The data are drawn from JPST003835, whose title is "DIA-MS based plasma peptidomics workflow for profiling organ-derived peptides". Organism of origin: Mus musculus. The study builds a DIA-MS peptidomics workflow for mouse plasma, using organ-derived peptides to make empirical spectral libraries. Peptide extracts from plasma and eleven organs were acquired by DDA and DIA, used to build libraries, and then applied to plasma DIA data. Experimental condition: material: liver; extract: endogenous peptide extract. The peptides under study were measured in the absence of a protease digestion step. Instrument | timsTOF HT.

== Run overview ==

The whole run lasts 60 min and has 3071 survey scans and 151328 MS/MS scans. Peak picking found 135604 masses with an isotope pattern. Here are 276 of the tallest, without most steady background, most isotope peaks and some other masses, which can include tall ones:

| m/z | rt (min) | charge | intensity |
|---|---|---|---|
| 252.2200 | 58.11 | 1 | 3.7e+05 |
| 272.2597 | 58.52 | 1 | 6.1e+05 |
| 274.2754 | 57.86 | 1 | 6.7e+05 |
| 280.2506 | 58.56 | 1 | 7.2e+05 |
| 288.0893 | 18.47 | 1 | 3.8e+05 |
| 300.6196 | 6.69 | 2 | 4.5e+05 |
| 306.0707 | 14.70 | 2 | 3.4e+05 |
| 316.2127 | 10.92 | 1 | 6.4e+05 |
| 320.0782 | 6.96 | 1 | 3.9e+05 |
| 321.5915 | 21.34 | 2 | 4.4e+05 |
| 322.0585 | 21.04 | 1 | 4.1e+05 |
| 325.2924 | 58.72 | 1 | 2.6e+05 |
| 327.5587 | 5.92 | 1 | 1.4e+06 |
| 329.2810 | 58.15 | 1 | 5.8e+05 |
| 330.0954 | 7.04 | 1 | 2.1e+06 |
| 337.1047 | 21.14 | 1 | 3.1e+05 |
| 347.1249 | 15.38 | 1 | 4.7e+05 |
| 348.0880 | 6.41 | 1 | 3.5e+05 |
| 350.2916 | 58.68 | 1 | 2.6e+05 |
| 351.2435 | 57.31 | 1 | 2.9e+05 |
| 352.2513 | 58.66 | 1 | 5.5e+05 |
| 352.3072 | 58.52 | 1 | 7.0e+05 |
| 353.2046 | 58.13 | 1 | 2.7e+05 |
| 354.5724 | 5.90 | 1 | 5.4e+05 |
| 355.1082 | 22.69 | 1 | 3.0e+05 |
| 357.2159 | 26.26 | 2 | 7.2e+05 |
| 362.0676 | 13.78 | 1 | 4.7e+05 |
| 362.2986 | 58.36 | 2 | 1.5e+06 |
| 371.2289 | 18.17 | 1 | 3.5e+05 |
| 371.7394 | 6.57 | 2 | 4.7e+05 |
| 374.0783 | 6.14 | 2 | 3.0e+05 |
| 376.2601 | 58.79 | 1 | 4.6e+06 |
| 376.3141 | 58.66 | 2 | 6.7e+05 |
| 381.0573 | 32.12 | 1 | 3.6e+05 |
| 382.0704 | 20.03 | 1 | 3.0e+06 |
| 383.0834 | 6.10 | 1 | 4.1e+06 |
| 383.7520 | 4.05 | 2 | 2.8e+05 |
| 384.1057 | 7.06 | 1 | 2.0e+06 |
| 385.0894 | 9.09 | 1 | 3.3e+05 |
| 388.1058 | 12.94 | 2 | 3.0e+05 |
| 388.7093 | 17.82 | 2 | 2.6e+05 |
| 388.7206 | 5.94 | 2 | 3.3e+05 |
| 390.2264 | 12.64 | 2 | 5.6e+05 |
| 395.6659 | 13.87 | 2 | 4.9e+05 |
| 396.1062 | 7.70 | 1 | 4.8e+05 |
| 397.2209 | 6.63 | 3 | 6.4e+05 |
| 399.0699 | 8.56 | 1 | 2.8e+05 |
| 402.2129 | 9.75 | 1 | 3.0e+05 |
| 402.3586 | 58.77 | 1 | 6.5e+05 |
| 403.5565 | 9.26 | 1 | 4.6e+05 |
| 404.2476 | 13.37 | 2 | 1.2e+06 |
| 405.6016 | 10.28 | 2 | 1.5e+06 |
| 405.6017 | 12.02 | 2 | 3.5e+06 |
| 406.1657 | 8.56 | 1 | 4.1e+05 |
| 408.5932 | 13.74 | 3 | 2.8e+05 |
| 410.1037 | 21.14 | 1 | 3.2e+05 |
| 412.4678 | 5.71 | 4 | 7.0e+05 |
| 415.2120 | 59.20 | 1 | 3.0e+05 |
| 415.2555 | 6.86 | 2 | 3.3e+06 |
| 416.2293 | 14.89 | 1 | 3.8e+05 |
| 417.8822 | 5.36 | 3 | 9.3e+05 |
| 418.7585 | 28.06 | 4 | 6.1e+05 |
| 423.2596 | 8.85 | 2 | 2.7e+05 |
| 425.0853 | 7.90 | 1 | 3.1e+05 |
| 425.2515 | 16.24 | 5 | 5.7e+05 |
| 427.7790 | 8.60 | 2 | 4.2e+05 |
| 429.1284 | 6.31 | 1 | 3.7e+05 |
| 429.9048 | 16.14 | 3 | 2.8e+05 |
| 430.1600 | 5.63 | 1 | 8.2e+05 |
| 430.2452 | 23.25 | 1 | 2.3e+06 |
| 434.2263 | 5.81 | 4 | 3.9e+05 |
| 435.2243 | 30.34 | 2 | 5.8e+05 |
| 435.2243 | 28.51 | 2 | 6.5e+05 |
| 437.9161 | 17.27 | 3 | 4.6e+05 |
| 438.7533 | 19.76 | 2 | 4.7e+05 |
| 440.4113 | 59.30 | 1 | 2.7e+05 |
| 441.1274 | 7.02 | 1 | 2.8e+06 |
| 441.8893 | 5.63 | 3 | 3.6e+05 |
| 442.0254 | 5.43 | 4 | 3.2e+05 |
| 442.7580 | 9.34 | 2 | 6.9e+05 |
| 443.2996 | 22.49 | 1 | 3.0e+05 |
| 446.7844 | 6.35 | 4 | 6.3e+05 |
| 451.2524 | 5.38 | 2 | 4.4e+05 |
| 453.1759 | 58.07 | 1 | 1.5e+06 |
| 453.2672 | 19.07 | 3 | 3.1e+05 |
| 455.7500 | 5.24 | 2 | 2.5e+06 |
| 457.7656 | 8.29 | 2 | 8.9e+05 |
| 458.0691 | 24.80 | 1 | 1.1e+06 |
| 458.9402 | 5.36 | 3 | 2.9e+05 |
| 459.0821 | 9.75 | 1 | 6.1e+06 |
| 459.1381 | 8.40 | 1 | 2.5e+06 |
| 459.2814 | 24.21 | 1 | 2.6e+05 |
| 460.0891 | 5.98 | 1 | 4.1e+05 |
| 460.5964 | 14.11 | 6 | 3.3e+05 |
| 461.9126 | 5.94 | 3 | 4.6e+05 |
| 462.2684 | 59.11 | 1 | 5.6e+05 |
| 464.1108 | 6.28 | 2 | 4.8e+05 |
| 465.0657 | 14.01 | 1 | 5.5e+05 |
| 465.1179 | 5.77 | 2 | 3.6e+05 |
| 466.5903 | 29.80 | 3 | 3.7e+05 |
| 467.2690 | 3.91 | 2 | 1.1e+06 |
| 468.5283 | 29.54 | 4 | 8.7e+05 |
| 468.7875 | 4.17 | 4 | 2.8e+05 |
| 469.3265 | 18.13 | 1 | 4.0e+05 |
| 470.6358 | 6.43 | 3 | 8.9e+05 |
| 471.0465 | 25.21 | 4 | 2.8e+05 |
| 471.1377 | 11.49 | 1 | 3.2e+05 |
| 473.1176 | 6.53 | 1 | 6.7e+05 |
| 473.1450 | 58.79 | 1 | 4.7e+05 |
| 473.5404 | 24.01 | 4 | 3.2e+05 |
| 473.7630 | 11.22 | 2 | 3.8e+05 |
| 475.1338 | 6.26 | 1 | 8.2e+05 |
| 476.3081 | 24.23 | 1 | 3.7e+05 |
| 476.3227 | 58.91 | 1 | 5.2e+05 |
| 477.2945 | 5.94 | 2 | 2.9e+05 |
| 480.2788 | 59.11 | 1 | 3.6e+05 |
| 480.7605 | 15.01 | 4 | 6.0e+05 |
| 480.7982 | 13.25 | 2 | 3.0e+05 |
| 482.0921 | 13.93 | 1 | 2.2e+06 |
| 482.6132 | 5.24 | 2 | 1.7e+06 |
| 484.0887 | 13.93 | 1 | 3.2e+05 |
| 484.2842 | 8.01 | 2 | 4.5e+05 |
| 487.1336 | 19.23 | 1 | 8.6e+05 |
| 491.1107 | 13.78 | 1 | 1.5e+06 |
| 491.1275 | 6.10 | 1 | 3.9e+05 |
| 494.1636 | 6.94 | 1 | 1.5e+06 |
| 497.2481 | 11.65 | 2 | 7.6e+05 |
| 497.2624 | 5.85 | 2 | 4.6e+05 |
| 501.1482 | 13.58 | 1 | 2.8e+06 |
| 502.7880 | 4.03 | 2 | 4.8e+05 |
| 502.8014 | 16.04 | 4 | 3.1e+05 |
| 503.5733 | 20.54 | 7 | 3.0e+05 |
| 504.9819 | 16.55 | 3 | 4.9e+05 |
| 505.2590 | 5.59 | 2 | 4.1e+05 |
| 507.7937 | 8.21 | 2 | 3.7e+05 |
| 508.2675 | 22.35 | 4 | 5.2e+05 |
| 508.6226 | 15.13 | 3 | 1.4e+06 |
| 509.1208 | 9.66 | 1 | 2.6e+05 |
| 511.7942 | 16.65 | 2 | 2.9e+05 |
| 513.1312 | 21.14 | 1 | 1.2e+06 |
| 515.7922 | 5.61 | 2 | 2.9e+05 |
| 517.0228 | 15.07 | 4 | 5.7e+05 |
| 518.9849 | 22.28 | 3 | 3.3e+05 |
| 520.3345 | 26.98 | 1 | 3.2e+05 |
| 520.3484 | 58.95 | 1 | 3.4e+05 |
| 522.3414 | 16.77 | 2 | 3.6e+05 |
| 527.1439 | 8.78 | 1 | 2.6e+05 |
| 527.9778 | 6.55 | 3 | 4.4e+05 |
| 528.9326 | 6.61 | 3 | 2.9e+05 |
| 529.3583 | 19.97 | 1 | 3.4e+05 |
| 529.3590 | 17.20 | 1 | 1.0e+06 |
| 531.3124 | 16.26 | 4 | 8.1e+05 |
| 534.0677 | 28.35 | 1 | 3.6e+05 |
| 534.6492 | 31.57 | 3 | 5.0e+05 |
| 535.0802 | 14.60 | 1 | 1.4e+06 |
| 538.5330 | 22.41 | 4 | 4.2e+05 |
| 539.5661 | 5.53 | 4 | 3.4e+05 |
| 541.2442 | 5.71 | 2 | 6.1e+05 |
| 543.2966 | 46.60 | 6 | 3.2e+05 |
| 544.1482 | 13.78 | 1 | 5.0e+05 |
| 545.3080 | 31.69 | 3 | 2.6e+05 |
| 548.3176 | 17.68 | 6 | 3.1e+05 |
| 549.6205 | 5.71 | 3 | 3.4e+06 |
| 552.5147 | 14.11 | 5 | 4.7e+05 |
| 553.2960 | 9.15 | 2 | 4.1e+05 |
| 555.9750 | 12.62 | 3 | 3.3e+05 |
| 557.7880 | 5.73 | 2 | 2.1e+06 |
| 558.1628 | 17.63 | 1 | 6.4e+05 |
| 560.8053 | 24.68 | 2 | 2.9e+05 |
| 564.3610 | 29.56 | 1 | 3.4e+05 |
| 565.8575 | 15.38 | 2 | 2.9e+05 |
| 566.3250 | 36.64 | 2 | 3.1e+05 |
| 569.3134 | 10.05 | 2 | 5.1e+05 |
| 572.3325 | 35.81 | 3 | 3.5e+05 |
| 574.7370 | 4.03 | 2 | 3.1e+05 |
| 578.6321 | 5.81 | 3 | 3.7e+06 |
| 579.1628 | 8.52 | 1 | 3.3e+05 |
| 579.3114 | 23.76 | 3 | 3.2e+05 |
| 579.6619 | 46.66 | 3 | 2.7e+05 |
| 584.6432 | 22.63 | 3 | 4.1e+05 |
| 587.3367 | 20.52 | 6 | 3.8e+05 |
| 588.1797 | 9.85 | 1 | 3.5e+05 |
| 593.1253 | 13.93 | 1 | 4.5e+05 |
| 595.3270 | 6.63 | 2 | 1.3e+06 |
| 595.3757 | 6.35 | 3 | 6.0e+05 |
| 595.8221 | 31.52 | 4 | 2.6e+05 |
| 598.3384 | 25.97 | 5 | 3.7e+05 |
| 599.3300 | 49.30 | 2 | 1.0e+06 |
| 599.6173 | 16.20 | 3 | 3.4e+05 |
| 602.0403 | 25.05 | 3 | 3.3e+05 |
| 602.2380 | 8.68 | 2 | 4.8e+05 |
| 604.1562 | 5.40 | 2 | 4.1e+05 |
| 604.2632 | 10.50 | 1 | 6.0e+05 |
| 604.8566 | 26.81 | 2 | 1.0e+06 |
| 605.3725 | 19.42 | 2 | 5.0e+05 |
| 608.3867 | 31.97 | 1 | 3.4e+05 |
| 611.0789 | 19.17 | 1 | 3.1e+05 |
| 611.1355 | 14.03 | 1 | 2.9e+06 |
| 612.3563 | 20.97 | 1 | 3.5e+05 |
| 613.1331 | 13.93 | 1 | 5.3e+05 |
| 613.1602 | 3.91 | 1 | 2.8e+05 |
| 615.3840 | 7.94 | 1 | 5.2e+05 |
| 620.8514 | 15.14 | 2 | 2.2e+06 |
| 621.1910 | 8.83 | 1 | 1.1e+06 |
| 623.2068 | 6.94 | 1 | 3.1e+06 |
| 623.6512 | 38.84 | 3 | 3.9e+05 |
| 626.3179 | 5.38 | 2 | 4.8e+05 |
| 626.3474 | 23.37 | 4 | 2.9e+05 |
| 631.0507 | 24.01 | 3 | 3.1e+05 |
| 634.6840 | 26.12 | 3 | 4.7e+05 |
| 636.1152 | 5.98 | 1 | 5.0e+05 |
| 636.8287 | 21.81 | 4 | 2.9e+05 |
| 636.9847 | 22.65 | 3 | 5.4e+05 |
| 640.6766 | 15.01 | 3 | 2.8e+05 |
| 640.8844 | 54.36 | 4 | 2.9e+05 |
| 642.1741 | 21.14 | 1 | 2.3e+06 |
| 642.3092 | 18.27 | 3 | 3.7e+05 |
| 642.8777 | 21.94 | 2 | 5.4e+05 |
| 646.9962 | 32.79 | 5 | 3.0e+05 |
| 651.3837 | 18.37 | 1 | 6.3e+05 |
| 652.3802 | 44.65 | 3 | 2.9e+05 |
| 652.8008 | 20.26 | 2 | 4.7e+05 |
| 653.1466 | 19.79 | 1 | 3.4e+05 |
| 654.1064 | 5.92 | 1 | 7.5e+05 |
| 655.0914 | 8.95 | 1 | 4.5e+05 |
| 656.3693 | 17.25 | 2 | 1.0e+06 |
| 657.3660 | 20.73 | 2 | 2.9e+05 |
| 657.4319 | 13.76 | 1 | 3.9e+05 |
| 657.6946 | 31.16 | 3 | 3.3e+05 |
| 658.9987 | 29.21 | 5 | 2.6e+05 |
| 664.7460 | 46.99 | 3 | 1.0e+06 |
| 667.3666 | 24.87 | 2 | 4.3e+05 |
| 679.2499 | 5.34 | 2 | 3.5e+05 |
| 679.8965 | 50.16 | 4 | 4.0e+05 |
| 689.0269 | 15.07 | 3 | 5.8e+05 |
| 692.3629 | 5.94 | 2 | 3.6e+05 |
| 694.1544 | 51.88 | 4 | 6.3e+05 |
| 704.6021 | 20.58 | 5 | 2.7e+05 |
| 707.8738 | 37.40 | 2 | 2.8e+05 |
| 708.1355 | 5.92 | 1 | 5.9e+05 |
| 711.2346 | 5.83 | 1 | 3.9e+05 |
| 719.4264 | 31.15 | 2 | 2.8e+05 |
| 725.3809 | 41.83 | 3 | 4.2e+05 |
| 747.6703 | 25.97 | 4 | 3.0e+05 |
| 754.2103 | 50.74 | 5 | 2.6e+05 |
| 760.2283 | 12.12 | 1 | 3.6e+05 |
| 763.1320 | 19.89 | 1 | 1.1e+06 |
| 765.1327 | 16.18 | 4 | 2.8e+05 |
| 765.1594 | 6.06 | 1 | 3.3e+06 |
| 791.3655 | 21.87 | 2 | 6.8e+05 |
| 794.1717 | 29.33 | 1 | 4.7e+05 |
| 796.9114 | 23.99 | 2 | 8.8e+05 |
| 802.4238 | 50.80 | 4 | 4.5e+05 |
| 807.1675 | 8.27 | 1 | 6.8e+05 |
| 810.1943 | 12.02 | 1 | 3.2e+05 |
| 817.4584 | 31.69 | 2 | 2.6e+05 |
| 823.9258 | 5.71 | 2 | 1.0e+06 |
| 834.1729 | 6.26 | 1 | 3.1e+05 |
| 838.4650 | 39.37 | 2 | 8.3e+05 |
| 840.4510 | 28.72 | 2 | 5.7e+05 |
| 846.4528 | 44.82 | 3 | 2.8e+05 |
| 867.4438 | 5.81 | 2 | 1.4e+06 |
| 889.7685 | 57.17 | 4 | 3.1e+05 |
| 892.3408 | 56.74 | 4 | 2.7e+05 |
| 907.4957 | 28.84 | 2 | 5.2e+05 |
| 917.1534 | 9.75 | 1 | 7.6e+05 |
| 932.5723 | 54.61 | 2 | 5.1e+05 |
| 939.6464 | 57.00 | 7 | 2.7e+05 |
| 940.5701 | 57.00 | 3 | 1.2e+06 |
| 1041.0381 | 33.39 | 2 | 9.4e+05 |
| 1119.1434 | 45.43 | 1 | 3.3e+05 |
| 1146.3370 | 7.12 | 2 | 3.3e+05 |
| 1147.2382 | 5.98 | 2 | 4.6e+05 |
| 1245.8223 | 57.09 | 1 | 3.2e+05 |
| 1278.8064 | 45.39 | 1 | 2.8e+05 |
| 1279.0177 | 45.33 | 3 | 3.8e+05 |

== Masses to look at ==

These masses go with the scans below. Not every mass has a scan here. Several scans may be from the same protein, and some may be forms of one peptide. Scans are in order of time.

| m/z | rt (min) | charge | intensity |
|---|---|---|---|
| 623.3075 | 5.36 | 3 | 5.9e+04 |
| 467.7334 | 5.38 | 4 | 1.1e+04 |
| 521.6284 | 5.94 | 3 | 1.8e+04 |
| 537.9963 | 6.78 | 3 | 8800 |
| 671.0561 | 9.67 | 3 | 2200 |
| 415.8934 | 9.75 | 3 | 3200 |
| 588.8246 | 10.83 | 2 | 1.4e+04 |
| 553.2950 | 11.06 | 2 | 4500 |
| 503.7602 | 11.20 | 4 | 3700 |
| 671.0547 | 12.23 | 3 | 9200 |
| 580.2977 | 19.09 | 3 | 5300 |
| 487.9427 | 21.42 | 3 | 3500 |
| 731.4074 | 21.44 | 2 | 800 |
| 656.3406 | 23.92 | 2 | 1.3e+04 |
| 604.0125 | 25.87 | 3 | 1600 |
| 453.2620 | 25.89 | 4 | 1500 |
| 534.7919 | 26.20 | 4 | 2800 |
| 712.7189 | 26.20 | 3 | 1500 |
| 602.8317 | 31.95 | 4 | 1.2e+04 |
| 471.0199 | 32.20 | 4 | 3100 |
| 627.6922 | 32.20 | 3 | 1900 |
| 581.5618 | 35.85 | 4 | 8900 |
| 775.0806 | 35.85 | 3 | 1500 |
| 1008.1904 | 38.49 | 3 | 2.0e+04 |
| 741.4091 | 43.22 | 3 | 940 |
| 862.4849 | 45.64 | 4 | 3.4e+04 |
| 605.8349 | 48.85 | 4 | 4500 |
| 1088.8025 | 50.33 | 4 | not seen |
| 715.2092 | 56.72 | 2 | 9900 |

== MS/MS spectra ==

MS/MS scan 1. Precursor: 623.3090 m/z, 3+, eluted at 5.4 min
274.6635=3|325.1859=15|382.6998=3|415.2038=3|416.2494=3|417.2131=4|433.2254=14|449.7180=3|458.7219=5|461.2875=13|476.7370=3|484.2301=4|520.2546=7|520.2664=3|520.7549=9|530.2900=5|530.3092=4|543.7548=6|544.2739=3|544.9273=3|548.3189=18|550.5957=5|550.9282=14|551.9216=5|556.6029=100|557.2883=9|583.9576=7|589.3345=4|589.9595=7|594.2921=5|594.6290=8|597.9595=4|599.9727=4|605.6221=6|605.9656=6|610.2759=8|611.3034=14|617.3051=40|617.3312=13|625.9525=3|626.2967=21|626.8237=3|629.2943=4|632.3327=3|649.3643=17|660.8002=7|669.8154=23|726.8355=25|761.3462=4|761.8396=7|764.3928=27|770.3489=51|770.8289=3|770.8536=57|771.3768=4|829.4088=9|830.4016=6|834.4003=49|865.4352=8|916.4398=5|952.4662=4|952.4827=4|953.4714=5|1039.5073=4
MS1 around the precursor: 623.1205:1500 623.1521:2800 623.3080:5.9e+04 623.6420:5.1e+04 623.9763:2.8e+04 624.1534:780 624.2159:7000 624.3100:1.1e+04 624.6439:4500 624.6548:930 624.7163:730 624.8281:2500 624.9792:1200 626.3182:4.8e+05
Potential peptides:
  SIKSNSPDSSTDTSGKRT (99%)
Source protein: Poly(A) RNA polymerase, mitochondrial (Mtpap, Q9D0D3)
Assigned peaks: 461.2875 [y4], 548.3189 [y5], 274.6635 [y5^2+], 649.3643 [y6], 325.1859 [y6^2+], 764.3928 [y7], 382.6998 [y7^2+], 865.4352 [y8], 433.2254 [y8^2+], 952.4662 [y9], 476.7370 [y9^2+], 1039.5073 [y10], 520.2546 [y10^2+], 626.2967 [y12^2+], 669.8154 [y13^2+], 726.8355 [y14^2+], 770.3489 [y15^2+], 834.4003 [y16^2+], 556.6029 [y16^3+], 594.2921 [y17^3+], 416.2494 [b4], 530.2900 [b5], 617.3312 [b6], 829.4088 [b8], 415.2038 [b8^2+], 916.4398 [b9], 458.7219 [b9^2+], 610.2759 [b12^2+], 660.8002 [b13^2+], 530.3092 [y5-18], 632.3327 [y6-17], 761.3462 [y15-18^2+], 761.8396 [y15-17^2+], 449.7180 [b9-18^2+], 543.7548 [b11-18^2+], 589.3345 [a6], 617.3051 [precursor-18^3+], 417.2131 [int(KSNS)], 594.6290 [y17^3+ isotope], 770.8536 [y15^2+ isotope], 953.4714 [y9 isotope]

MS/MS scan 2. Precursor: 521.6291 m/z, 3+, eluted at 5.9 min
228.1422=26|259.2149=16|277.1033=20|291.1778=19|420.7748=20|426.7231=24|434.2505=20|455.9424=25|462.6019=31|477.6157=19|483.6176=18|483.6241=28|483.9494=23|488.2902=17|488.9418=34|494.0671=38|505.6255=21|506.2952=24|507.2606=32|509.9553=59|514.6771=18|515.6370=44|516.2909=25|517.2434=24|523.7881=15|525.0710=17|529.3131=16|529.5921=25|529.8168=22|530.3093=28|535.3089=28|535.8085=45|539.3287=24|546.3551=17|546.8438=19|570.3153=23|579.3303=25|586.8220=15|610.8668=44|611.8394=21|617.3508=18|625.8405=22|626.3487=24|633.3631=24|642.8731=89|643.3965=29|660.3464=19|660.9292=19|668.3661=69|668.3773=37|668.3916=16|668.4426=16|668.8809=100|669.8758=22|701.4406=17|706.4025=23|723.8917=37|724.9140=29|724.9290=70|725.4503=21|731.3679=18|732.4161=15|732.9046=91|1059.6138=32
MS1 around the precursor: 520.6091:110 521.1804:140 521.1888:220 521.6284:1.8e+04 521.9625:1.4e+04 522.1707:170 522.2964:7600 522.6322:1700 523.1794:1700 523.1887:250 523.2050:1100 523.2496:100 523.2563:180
Potential peptides:
  VQLKRSKNDSKPY (90%)
Source protein: CUGBP Elav-like family member 1 (Celf1, P28659) (or a close relative)
Assigned peaks: 611.8394 [y10^2+], 668.3773 [y11^2+], 732.4161 [y12^2+], 420.7748 [b7^2+], 535.3089 [b9^2+], 642.8731 [b11^2+], 723.8917 [y12-17^2+], 570.3153 [b10-17^2+]

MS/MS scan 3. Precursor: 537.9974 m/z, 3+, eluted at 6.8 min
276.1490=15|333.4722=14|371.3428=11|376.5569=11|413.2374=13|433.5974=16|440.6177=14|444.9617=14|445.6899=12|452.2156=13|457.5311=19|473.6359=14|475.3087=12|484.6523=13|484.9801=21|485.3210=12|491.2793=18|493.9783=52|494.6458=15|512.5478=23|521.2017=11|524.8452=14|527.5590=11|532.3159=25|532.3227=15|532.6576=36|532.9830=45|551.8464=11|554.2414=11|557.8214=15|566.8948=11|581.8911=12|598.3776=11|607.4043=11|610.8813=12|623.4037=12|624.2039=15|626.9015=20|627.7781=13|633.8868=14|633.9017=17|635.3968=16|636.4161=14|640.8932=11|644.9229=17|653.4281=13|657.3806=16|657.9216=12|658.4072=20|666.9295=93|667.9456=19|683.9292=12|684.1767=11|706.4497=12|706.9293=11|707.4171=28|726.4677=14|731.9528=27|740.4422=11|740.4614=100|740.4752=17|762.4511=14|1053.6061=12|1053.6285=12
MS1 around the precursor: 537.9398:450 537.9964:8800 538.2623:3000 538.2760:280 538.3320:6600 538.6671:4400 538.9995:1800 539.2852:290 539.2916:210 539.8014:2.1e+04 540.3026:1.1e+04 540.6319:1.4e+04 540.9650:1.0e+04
Potential peptides:
  AKVKAHGKKVITAFN (99%)
Source protein: Beta-globin (Hbb-bs, A8DUK4)
Assigned peaks: 452.2156 [y4], 557.8214 [y10^2+], 657.3806 [y12^2+], 706.9293 [y13^2+], 635.3968 [b6], 666.9295 [b13^2+], 740.4614 [b14^2+], 762.4511 [y14-17^2+], 657.9216 [b13-18^2+], 658.4072 [b13-17^2+], 731.9528 [b14-17^2+], 607.4043 [a6], 532.3159 [precursor-17^3+]

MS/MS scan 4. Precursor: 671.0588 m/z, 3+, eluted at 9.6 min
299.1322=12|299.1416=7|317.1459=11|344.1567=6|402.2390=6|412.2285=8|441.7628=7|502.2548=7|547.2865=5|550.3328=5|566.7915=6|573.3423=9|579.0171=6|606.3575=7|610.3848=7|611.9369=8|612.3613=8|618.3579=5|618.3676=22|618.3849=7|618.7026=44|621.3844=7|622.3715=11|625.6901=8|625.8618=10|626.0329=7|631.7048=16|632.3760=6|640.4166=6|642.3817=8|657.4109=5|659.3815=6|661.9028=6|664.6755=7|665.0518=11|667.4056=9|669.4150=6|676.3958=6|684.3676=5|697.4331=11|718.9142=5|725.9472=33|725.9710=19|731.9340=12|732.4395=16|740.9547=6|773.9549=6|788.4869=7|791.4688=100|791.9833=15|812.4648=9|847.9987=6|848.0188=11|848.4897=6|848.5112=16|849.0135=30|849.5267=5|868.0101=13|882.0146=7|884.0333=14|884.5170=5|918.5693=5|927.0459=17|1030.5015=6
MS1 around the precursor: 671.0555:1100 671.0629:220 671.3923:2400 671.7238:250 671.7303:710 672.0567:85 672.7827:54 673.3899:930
Potential peptides:
  SASAIMGNAKVKAHGKKVIT (90%)
Source protein: Beta-globin (Hbb-bs, A8DUK4)
Assigned peaks: 640.4166 [y12^2+], 697.4331 [y13^2+], 725.9472 [y14^2+], 791.4688 [y15^2+], 927.0459 [y18^2+], 618.3676 [y18^3+], 317.1459 [b4], 299.1322 [b4-18], 665.0518 [precursor-18^3+], 618.7026 [y18^3+ isotope]

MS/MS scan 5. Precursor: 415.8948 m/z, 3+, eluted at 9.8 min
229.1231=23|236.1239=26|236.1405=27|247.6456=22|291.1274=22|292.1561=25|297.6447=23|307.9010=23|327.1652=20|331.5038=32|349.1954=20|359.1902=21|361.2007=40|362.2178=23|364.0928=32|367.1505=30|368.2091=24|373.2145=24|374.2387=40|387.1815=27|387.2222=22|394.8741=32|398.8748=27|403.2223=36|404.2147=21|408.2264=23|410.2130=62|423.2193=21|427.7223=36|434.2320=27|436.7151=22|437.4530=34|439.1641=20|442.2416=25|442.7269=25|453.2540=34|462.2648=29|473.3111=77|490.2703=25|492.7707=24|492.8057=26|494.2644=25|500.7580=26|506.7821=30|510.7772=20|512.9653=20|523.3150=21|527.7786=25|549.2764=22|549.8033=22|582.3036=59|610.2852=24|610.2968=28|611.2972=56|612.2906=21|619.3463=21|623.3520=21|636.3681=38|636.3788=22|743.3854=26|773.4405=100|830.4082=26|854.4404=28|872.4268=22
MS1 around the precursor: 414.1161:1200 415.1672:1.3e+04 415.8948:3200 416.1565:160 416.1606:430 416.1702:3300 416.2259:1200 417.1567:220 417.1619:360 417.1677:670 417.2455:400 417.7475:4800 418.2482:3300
Potential peptides:
  [+42.0106]-SSKQHYVKLN (98%)
Source protein: Aldo-keto reductase family 1, member C12 (Akr1c12, Q91X42)
Assigned peaks: 374.2387 [y3], 473.3111 [y4], 636.3681 [y5], 773.4405 [y6], 387.2222 [y6^2+], 610.2968 [b5], 387.1815 [b6^2+], 872.4268 [b7], 436.7151 [b7^2+], 500.7580 [b8^2+], 619.3463 [y5-17], 442.7269 [y7-17^2+], 506.7821 [y8-17^2+], 549.8033 [y9-18^2+], 327.1652 [b3-18], 410.2130 [precursor-17^3+]

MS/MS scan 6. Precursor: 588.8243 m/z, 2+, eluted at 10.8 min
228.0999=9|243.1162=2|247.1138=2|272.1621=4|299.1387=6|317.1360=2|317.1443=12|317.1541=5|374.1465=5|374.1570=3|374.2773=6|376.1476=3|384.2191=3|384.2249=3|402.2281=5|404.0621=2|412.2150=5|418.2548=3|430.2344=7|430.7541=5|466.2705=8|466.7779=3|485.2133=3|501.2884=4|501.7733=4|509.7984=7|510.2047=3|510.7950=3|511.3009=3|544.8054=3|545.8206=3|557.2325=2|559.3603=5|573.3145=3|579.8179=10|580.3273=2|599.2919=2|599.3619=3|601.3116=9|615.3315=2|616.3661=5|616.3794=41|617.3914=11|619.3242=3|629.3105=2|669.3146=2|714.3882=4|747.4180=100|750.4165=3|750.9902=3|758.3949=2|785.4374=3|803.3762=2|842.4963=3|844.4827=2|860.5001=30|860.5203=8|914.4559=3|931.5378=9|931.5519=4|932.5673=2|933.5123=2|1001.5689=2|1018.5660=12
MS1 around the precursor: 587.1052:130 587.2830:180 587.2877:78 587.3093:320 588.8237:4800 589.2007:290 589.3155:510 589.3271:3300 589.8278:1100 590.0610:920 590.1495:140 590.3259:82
Potential peptides:
  SASAIMGNAKVK (99%)
Source protein: Beta-globin (Hbb-bs, A8DUK4)
Assigned peaks: 374.2773 [y3], 559.3603 [y5], 616.3794 [y6], 747.4180 [y7], 860.5001 [y8], 430.7541 [y8^2+], 931.5378 [y9], 466.2705 [y9^2+], 1018.5660 [y10], 509.7984 [y10^2+], 317.1443 [b4], 430.2344 [b5], 803.3762 [b9], 599.3619 [y6-17], 228.0999 [b3-18], 299.1387 [b4-18], 412.2150 [b5-18], 914.4559 [b10-17], 579.8179 [precursor-18^2+], 272.1621 [int(SAI)], 374.1465 [int(MGNA)]

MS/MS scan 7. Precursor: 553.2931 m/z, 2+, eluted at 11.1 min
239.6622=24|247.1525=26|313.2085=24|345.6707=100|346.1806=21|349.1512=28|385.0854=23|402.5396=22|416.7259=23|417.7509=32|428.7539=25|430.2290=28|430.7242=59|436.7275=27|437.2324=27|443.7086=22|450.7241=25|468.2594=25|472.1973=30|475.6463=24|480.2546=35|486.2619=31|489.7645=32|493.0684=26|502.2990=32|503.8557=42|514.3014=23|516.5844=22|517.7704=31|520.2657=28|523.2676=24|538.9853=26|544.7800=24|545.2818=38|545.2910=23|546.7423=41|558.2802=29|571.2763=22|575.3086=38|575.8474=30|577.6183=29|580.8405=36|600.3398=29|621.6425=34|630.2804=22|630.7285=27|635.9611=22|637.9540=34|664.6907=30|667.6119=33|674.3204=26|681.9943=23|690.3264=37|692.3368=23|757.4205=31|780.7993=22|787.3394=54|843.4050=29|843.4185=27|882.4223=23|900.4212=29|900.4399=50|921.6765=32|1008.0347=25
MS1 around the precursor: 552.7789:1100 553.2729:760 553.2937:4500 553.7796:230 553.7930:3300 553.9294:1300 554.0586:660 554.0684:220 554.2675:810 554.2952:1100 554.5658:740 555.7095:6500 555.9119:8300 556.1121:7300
Potential peptides:
  RRFDDAVVQ (40%)
Source protein: Heat shock cognate 71 kDa protein (Hspa8, P63017), if the peptide is right
Assigned peaks: 313.2085 [b2], 575.3086 [b4], 690.3264 [b5], 345.6707 [b5^2+], 430.7242 [b7^2+], 480.2546 [b8^2+], 558.2802 [b4-17], 843.4050 [b7-17], 544.7800 [precursor-17^2+]

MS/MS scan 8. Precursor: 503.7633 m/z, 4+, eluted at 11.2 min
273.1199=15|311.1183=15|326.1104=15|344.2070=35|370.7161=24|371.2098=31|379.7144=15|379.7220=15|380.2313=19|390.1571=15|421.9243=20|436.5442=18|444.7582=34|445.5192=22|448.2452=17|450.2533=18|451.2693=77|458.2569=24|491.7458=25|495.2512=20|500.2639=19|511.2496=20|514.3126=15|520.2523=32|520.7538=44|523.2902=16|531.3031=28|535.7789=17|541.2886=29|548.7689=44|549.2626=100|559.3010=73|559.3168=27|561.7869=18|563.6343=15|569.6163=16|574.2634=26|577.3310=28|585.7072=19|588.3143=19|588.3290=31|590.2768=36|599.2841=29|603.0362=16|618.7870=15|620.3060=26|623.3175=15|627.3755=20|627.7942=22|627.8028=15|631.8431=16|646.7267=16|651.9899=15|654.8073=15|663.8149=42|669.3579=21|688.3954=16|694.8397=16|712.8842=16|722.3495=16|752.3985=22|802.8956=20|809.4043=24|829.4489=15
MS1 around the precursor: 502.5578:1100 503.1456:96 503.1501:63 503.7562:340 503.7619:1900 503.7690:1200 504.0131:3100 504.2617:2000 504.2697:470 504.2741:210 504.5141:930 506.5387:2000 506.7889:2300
Potential peptides:
  RMLGTKAGTGGSSGYHYLR (99%)
Source protein: Tryptophan 2,3-dioxygenase (Tdo2, P48776)
Assigned peaks: 451.2693 [y3], 588.3290 [y4], 491.7458 [y8^2+], 520.2523 [y9^2+], 548.7689 [y10^2+], 599.2841 [y11^2+], 627.7942 [y12^2+], 458.2569 [b4], 559.3010 [b5], 344.2070 [b6^2+], 379.7220 [b7^2+], 511.2496 [y9-18^2+], 590.2768 [y11-18^2+], 618.7870 [y12-18^2+], 654.8073 [y13-17^2+], 541.2886 [b5-18], 370.7161 [b7-18^2+], 371.2098 [b7-17^2+], 450.2533 [b9-17^2+], 273.1199 [int(GTGG)]

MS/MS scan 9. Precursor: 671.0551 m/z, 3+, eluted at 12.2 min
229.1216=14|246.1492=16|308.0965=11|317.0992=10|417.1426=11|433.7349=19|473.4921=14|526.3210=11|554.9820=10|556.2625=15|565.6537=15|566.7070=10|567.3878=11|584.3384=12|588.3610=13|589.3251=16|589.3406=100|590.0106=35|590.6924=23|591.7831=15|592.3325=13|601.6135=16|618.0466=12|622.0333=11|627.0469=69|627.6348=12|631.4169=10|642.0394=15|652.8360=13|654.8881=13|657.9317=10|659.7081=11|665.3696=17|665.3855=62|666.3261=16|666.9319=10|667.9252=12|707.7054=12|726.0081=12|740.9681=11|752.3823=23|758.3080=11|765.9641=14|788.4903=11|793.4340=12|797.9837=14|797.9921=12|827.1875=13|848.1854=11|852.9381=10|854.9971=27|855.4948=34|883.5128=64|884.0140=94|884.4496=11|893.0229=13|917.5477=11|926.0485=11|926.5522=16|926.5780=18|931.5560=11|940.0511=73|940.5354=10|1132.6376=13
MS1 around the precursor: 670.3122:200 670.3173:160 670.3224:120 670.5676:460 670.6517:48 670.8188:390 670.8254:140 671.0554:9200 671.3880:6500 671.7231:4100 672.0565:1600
Potential peptides:
  AKVKAHGKKVITAFNDGLN (90%)
Source protein: Beta-globin (Hbb-bs, A8DUK4)
Assigned peaks: 246.1492 [y2], 631.4169 [b12^2+], 666.9319 [b13^2+], 854.9971 [b16^2+], 883.5128 [b17^2+], 940.0511 [b18^2+], 229.1216 [y2-17], 657.9317 [b13-18^2+], 788.4903 [b15-18^2+], 931.5560 [b18-17^2+], 665.3855 [precursor-17^3+], 855.4948 [b16^2+ isotope], 884.0140 [b17^2+ isotope]

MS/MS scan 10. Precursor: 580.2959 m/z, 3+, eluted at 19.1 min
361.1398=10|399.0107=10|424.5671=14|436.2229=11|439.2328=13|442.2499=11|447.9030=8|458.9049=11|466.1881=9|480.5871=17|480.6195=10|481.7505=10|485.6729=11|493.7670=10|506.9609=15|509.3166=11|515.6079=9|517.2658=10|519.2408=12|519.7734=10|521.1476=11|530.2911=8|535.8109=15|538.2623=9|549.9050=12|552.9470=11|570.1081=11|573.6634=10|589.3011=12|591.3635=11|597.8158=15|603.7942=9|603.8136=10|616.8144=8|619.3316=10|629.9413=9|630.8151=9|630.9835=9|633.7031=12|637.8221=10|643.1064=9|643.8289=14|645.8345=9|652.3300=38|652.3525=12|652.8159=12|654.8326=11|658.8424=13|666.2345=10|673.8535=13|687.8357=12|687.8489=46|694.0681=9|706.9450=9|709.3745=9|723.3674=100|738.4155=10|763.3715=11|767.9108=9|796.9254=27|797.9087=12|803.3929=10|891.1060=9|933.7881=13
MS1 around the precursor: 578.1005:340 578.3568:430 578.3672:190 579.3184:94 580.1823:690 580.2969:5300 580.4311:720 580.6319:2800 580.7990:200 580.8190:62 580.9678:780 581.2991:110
Potential peptides:
  HHLGKDFTPAAQAAFQ (90%)
Source protein: Beta-globin (Hbb-bs, A8DUK4) (or a close relative)
Assigned peaks: 436.2229 [y4], 517.2658 [b9^2+], 652.3300 [b12^2+], 687.8489 [b13^2+], 723.3674 [b14^2+], 439.2328 [int(PAAQA)]

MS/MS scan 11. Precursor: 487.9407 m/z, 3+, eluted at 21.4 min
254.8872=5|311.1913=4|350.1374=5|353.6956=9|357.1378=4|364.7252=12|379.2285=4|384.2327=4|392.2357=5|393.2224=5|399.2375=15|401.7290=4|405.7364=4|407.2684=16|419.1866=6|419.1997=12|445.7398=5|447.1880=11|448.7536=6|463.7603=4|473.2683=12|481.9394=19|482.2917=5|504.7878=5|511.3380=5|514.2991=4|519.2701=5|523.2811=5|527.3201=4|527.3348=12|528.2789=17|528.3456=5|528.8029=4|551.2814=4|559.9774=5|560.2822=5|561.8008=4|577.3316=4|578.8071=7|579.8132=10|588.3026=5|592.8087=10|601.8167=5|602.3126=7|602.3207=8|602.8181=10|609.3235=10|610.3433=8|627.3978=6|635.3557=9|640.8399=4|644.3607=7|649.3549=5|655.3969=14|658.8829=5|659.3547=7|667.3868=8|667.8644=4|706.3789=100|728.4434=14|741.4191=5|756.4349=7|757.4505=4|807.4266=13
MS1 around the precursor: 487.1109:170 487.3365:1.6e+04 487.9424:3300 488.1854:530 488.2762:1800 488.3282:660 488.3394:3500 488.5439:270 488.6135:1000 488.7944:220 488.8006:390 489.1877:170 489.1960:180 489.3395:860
Potential peptides:
  [+42.0106]-SLRKQTPSDFLK (99%)
Source protein: U6 snRNA-associated Sm-like protein LSm6 (Lsm6, P62313)
Assigned peaks: 407.2684 [y3], 609.3235 [y5], 706.3789 [y6], 353.6956 [y6^2+], 807.4266 [y7], 610.3433 [y10^2+], 399.2375 [b3], 527.3348 [b4], 655.3969 [b5], 756.4349 [b6], 528.2789 [b9^2+], 601.8167 [b10^2+], 523.2811 [y9-18^2+], 519.2701 [b9-18^2+], 592.8087 [b10-18^2+], 649.3549 [b11-18^2+], 627.3978 [a5], 728.4434 [a6], 481.9394 [precursor-18^3+], 350.1374 [int(SDF)], 447.1880 [int(PSDF)], 602.3126 [b10^2+ isotope], 602.3207 [b10^2+ isotope], 602.8181 [b10^2+ 2nd isotope]

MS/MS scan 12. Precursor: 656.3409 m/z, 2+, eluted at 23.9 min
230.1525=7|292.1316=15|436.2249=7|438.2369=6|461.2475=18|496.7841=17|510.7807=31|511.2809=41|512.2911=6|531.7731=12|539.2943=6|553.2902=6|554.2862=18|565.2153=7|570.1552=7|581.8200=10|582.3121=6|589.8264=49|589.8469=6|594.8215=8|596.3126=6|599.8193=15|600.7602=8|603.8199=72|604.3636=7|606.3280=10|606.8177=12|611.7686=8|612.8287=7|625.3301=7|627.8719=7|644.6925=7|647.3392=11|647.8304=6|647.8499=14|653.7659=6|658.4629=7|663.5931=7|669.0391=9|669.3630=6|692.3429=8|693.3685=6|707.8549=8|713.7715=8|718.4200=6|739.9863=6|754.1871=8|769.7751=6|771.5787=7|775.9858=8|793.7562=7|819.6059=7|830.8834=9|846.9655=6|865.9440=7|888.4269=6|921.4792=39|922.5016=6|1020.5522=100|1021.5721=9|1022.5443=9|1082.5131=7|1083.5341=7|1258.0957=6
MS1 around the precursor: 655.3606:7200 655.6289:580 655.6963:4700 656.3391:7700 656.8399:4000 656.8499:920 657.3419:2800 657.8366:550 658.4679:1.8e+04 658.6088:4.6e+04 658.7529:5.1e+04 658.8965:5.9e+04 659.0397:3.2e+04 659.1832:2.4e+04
Potential peptides:
  TKGRYSLDVWS (99%)
Source protein: NADPH--cytochrome P450 reductase (Por, P37040)
Assigned peaks: 292.1316 [y2], 1082.5131 [y9], 230.1525 [b2], 606.3280 [b5], 693.3685 [b6], 921.4792 [b8], 461.2475 [b8^2+], 1020.5522 [b9], 510.7807 [b9^2+], 603.8199 [b10^2+], 594.8215 [b10-18^2+], 647.3392 [precursor-18^2+], 647.8304 [precursor-17^2+]

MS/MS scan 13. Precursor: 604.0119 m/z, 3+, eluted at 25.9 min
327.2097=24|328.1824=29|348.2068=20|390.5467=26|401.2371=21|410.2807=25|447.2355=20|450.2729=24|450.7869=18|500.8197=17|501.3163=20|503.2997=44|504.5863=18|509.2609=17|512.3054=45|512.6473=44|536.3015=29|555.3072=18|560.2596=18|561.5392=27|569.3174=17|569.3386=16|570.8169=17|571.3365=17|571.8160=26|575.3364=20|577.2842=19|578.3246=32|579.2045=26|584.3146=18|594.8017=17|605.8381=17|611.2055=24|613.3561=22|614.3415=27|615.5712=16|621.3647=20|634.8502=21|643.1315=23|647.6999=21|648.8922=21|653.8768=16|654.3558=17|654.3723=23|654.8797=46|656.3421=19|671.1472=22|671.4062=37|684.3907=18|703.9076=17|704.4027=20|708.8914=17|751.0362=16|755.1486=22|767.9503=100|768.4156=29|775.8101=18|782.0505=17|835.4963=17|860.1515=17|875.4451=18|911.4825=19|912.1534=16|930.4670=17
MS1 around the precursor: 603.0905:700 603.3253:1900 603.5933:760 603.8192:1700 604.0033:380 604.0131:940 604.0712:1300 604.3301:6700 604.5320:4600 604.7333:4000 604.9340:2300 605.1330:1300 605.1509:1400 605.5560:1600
Potential peptides:
  FQKVVAGVAAALAHKYH (90%)
Source protein: Beta-globin (Hbb-bs, A8DUK4)
Assigned peaks: 447.2355 [y3], 768.4156 [y6], 569.3174 [y11^2+], 654.3723 [y13^2+], 703.9076 [y14^2+], 767.9503 [y15^2+], 512.3054 [y15^3+], 503.2997 [b4], 569.3386 [b12-18^2+], 704.4027 [y14^2+ isotope]

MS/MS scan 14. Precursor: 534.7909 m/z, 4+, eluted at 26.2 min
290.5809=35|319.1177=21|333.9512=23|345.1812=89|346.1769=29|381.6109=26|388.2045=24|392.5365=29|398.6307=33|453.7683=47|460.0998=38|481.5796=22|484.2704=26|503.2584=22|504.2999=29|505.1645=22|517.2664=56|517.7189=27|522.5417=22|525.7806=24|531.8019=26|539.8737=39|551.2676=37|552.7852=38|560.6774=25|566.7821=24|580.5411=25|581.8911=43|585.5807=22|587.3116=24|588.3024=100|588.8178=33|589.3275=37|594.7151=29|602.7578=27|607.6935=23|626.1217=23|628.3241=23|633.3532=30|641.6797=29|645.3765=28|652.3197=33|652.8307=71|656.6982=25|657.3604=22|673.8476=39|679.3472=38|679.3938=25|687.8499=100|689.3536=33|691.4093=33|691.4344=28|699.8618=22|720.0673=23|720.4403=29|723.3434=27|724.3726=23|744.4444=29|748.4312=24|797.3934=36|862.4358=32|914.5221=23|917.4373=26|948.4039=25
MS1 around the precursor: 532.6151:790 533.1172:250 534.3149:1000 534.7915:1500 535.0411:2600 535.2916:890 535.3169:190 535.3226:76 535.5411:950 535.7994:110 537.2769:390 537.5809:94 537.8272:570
Compared with scan 10, the neutral mass is about 397.27 Da heavier. Recurring here: that scan's b9^2+, b12^2+ and b13^2+.
Potential peptides:
  HHLGKDFTPAAQAAFQKVVA (90%)
Source protein: Beta-globin (Hbb-bs, A8DUK4) (or a close relative)
Assigned peaks: 691.4093 [y6], 388.2045 [b3], 517.2664 [b9^2+], 345.1812 [b9^3+], 552.7852 [b10^2+], 588.3024 [b11^2+], 392.5365 [b11^3+], 652.3197 [b12^2+], 687.8499 [b13^2+], 679.3472 [b13-17^2+], 346.1769 [int(FTP)]

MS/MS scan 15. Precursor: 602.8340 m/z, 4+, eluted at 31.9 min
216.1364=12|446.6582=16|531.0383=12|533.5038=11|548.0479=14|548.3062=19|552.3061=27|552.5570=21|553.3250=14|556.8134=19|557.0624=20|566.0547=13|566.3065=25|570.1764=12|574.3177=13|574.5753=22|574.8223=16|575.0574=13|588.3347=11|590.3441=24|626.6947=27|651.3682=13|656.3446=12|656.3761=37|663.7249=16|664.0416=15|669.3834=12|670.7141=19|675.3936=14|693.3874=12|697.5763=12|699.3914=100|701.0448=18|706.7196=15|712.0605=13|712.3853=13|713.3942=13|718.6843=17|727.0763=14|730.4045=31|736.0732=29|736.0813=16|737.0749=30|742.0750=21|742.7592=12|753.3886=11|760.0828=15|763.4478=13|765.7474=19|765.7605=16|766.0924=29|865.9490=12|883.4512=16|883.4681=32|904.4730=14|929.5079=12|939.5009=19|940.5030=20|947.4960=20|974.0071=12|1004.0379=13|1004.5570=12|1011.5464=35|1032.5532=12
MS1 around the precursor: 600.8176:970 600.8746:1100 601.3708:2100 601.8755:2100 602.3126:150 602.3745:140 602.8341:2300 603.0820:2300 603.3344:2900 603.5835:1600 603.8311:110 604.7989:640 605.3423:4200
Potential peptides:
  RMSLPANQIKEPGKQSQPAKSL (60%)
Source protein: Potassium channel tetramerisation domain containing 14 (Kctd14, A0A0U1RNG7), if the peptide is right
Assigned peaks: 730.4045 [y7], 699.3914 [y13^2+], 656.3446 [b6], 1011.5464 [b9], 883.4681 [b16^2+], 947.4960 [b17^2+], 712.3853 [y7-18], 713.3942 [y7-17]

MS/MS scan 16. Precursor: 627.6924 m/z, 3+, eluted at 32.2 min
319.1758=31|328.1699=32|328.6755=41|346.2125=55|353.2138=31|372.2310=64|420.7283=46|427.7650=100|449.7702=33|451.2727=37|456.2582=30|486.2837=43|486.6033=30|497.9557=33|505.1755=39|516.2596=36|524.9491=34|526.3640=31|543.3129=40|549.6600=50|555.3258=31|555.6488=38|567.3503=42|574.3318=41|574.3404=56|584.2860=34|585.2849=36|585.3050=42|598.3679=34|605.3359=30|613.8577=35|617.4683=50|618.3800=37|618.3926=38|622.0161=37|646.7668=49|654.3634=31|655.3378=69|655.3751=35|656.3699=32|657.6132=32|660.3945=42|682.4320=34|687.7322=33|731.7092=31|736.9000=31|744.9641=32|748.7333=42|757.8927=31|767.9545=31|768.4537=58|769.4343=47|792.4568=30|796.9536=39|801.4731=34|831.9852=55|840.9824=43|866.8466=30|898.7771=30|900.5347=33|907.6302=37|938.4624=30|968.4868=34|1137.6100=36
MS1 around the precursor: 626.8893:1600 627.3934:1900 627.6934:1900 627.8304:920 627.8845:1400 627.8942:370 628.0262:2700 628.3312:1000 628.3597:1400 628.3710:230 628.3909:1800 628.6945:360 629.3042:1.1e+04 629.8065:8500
Compared with scan 13, this peptide measures about 71.04 Da heavier. The peaks in common include scan 13's y13^2+ and y15^2+. Moved by the same mass: scan 13's b4 to 574.3318 (b5 here).
Potential peptides:
  AFQKVVAGVAAALAHKYH (99%)
Source protein: Beta-globin (Hbb-bs, A8DUK4)
Assigned peaks: 584.2860 [y4], 655.3378 [y5], 328.1699 [y5^2+], 1137.6100 [y11], 654.3634 [y13^2+], 767.9545 [y15^2+], 831.9852 [y16^2+], 574.3318 [b5], 801.4731 [b8], 900.5347 [b9], 486.2837 [b10^2+], 613.8577 [b13^2+], 656.3699 [b6-17], 319.1758 [a3], 622.0161 [precursor-17^3+]

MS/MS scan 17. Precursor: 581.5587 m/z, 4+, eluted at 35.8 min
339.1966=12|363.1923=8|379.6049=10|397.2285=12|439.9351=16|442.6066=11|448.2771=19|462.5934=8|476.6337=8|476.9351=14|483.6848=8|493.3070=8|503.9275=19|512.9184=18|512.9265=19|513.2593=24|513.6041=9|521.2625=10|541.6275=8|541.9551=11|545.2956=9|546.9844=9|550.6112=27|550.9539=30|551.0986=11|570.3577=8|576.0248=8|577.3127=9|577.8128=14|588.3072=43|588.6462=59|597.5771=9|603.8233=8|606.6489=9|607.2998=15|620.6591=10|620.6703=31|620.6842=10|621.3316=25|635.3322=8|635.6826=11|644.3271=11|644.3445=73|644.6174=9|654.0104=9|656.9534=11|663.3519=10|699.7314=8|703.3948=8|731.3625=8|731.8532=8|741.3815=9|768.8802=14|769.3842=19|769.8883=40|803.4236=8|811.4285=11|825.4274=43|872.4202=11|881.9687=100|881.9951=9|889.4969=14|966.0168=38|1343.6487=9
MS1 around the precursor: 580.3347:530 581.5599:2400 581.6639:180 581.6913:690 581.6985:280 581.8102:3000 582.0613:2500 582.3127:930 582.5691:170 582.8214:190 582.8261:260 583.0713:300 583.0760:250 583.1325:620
Potential peptides:
  [+42.0106]-SSKQHYVKLNDGHLIPALGFG (90%)
Source protein: Aldo-keto reductase family 1, member C12 (Akr1c12, Q91X42)
Assigned peaks: 872.4202 [b7], 768.8802 [b13^2+], 512.9265 [b13^3+], 825.4274 [b14^2+], 550.6112 [b14^3+], 881.9687 [b15^2+], 588.3072 [b15^3+], 620.6591 [b16^3+], 966.0168 [b17^2+], 644.3445 [b17^3+], 577.3127 [precursor-17^4+], 513.2593 [b13^3+ isotope], 588.6462 [b15^3+ isotope], 769.3842 [b13^2+ isotope]

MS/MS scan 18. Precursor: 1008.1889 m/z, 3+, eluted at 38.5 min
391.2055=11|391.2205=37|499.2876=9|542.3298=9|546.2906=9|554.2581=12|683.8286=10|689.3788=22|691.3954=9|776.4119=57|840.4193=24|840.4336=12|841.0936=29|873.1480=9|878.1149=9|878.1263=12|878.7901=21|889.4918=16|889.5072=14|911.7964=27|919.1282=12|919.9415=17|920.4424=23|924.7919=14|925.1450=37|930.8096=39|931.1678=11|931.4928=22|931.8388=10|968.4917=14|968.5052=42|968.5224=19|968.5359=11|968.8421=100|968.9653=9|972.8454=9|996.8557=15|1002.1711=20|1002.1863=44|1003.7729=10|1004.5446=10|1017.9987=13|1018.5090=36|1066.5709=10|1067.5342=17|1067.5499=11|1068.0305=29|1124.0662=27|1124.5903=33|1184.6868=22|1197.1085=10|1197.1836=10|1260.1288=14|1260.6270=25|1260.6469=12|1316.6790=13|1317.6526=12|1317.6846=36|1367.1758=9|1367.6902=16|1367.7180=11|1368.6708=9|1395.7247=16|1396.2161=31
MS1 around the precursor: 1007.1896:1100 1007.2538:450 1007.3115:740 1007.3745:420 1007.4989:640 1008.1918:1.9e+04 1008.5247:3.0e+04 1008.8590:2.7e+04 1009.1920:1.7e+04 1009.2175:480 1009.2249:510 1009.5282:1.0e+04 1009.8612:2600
Potential peptides:
  YRALQGALMIYFYREEPRFQVPFQ (60%)
Source protein: Tryptophan 2,3-dioxygenase (Tdo2, P48776), if the peptide is right
Assigned peaks: 1260.1288 [y20^2+], 878.1149 [y21^3+], 391.2055 [b3], 689.3788 [b6], 1004.5446 [b9], 1316.6790 [b21^2+], 1002.1863 [precursor-18^3+], 1260.6270 [y20^2+ isotope]

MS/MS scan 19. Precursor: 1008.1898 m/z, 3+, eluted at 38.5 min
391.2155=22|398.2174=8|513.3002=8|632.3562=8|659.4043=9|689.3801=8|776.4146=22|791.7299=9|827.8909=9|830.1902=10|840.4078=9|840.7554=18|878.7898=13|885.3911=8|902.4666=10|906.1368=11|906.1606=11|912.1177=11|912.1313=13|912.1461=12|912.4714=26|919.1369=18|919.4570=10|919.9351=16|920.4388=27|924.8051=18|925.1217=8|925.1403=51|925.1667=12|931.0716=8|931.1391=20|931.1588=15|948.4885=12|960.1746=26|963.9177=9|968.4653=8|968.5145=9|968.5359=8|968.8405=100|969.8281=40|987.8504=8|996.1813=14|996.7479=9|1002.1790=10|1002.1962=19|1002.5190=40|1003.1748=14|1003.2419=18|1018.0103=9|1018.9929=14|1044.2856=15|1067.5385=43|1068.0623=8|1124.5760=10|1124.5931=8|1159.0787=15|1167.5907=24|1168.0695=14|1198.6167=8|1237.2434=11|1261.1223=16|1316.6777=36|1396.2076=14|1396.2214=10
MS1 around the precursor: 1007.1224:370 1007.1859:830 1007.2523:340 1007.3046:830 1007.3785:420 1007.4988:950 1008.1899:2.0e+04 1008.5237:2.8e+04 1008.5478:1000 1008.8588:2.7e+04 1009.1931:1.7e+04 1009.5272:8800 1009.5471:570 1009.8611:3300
Potential peptides:
  YRALQGALMIYFYREEPRFQVPFQ (50%)
  SERERRRDRDRDRDREHKRGERG (10%)
Source protein: Tryptophan 2,3-dioxygenase (Tdo2, P48776), if the peptide is right
Assigned peaks, taking the likeliest candidate: 1167.5907 [y18^2+], 391.2155 [b3], 632.3562 [b5], 689.3801 [b6], 1316.6777 [b21^2+], 1159.0787 [y18-17^2+], 1002.1790 [precursor-18^3+], 1002.5190 [precursor-17^3+]

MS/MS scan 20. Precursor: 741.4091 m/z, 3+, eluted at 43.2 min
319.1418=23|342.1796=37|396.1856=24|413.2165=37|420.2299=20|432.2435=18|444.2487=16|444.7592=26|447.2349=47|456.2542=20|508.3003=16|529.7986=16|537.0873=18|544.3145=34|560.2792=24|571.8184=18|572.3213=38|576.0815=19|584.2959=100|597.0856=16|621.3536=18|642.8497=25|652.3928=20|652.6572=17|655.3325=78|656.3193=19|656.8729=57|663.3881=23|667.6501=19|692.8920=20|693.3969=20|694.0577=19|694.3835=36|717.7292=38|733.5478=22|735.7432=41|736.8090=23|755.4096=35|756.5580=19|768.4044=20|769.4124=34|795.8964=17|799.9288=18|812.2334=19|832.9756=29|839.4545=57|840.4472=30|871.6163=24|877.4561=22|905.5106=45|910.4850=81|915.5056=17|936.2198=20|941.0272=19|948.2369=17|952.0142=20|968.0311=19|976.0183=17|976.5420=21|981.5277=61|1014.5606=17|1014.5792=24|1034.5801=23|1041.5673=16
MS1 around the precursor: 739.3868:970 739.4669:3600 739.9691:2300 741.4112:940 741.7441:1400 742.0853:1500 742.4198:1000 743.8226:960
Compared with scan 16, the neutral mass is about 341.15 Da heavier. Shared peaks include that scan's y4 and y5. Shifted by that mass, divided by the ion's charge: that scan's b10^2+ to 656.8729 (b14^2+ here).
Potential peptides:
  AAQAAFQKVVAGVAAALAHKYH (99%)
Source protein: Beta-globin (Hbb-bs, A8DUK4)
Assigned peaks: 319.1418 [y2], 447.2349 [y3], 584.2959 [y4], 655.3325 [y5], 768.4044 [y6], 839.4545 [y7], 420.2299 [y7^2+], 910.4850 [y8], 981.5277 [y9], 905.5106 [y17^2+], 941.0272 [y18^2+], 976.5420 [y19^2+], 694.0577 [y20^3+], 717.7292 [y21^3+], 342.1796 [b4], 413.2165 [b5], 560.2792 [b6], 915.5056 [b9], 1014.5792 [b10], 571.8184 [b12^2+], 621.3536 [b13^2+], 656.8729 [b14^2+], 968.0311 [y19-17^2+], 396.1856 [b5-17], 735.7432 [precursor-17^3+]

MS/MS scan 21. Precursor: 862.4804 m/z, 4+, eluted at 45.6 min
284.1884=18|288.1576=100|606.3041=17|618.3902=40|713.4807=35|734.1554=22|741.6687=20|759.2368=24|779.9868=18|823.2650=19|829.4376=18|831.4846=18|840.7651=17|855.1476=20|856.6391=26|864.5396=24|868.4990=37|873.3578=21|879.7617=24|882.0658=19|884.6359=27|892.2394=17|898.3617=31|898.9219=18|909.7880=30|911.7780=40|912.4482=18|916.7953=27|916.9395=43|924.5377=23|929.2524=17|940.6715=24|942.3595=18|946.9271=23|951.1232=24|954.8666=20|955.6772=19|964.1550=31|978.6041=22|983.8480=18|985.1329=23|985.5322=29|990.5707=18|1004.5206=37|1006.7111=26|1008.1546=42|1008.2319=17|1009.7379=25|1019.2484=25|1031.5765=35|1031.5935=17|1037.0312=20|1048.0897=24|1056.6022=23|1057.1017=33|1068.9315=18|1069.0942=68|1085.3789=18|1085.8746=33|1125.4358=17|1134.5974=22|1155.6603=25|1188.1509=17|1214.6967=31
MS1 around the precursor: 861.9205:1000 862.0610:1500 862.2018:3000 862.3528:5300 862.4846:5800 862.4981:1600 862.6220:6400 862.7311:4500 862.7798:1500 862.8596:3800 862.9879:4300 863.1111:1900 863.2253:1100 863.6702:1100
Potential peptides: unassigned

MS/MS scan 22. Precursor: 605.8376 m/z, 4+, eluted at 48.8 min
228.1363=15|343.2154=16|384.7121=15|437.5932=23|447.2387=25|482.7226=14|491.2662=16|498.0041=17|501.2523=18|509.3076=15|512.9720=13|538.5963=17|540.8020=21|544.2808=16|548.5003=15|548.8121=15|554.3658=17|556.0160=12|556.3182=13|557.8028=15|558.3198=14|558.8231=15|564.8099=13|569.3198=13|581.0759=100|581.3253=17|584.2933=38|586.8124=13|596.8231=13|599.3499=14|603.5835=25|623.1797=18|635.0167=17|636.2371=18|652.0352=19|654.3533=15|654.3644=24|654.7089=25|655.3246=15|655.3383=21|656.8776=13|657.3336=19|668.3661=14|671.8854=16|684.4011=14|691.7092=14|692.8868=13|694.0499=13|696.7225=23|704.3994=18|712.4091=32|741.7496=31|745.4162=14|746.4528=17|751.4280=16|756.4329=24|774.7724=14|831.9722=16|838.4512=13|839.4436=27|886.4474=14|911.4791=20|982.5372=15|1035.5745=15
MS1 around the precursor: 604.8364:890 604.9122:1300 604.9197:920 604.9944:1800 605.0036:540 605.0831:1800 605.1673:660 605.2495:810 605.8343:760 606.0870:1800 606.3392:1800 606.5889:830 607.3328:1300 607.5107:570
Against scan 20, this peptide measures about 198.12 Da heavier. Recurring here: that scan's y3, y4, y5, y7 and y20^3+.
Potential peptides:
  TPAAQAAFQKVVAGVAAALAHKYH (99%)
Source protein: Beta-globin (Hbb-bs, A8DUK4)
Assigned peaks: 447.2387 [y3], 584.2933 [y4], 655.3246 [y5], 384.7121 [y6^2+], 839.4436 [y7], 491.2662 [y9^2+], 540.8020 [y10^2+], 569.3198 [y11^2+], 654.3644 [y13^2+], 831.9722 [y16^2+], 694.0499 [y20^3+], 886.4474 [b9]

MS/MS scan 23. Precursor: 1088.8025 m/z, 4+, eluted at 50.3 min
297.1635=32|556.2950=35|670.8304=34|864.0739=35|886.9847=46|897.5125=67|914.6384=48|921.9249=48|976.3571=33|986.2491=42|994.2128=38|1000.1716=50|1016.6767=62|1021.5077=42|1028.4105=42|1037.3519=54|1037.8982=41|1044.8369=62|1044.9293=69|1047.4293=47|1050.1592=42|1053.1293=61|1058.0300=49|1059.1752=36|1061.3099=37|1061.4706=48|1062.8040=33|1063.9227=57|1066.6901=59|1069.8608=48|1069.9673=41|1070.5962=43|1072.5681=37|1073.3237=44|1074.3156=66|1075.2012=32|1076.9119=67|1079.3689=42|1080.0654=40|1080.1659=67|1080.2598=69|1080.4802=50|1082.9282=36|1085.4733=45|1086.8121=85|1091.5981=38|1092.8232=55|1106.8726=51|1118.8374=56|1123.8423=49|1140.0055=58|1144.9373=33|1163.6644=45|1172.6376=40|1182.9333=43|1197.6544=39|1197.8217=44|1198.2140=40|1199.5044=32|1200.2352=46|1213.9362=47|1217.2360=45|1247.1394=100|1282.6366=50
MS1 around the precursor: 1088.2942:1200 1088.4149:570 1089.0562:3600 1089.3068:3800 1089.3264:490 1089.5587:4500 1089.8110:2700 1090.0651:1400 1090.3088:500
Potential peptides: unassigned

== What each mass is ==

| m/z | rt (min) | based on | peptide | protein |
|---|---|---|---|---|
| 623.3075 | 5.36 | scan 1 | SIKSNSPDSSTDTSGKRT | Mtpap |
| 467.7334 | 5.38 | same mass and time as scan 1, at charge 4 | SIKSNSPDSSTDTSGKRT | Mtpap |
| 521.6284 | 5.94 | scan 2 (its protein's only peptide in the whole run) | VQLKRSKNDSKPY | Celf1 (or a close relative) (rests on one peptide) |
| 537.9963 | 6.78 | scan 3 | AKVKAHGKKVITAFN | Hbb-bs |
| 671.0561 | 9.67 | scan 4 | SASAIMGNAKVKAHGKKVIT | Hbb-bs |
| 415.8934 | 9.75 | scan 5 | [+42.0106]-SSKQHYVKLN | Akr1c12 |
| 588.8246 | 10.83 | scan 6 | SASAIMGNAKVK | Hbb-bs |
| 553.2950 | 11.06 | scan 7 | RRFDDAVVQ (only a guess) | Hspa8, if the peptide is right |
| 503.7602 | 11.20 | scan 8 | RMLGTKAGTGGSSGYHYLR | Tdo2 |
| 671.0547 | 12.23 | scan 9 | AKVKAHGKKVITAFNDGLN | Hbb-bs |
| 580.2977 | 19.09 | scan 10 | HHLGKDFTPAAQAAFQ | Hbb-bs (or a close relative) |
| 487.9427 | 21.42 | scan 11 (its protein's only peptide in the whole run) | [+42.0106]-SLRKQTPSDFLK | Lsm6 (rests on one peptide) |
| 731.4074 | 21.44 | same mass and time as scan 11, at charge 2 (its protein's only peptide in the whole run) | [+42.0106]-SLRKQTPSDFLK | Lsm6 (rests on one peptide) |
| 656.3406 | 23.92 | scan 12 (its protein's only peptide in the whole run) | TKGRYSLDVWS | Por (rests on one peptide) |
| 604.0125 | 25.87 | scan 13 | FQKVVAGVAAALAHKYH | Hbb-bs |
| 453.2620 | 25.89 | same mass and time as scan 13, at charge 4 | FQKVVAGVAAALAHKYH | Hbb-bs |
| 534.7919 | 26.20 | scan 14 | HHLGKDFTPAAQAAFQKVVA | Hbb-bs (or a close relative) |
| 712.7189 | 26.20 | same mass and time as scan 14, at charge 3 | HHLGKDFTPAAQAAFQKVVA | Hbb-bs (or a close relative) |
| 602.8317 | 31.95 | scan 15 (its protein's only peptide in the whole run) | RMSLPANQIKEPGKQSQPAKSL (uncertain) | Kctd14, if the peptide is right (rests on one peptide) |
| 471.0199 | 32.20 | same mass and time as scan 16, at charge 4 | AFQKVVAGVAAALAHKYH | Hbb-bs |
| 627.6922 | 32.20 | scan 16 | AFQKVVAGVAAALAHKYH | Hbb-bs |
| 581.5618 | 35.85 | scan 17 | [+42.0106]-SSKQHYVKLNDGHLIPALGFG | Akr1c12 |
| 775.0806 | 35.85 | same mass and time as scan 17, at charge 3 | [+42.0106]-SSKQHYVKLNDGHLIPALGFG | Akr1c12 |
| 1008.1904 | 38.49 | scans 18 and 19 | YRALQGALMIYFYREEPRFQVPFQ (uncertain) | Tdo2, if the peptide is right |
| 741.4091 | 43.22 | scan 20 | AAQAAFQKVVAGVAAALAHKYH | Hbb-bs |
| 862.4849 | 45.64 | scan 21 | unknown | - |
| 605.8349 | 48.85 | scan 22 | TPAAQAAFQKVVAGVAAALAHKYH | Hbb-bs |
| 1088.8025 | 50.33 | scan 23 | unknown | - |
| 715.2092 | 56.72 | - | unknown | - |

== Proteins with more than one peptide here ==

- Scans 3, 4, 6, 9, 10, 13, 14, 16, 20 and 22: 10 peptides of Beta-globin (Hbb-bs, A8DUK4). These scans cover residues 51-77 and 117-147 of its 147 residues. 2 of the peptides could also come from a close relative.
- Scans 5 and 17: 2 peptides of Aldo-keto reductase family 1, member C12 (Akr1c12, Q91X42). These scans cover residues 2-22 of its 323 residues.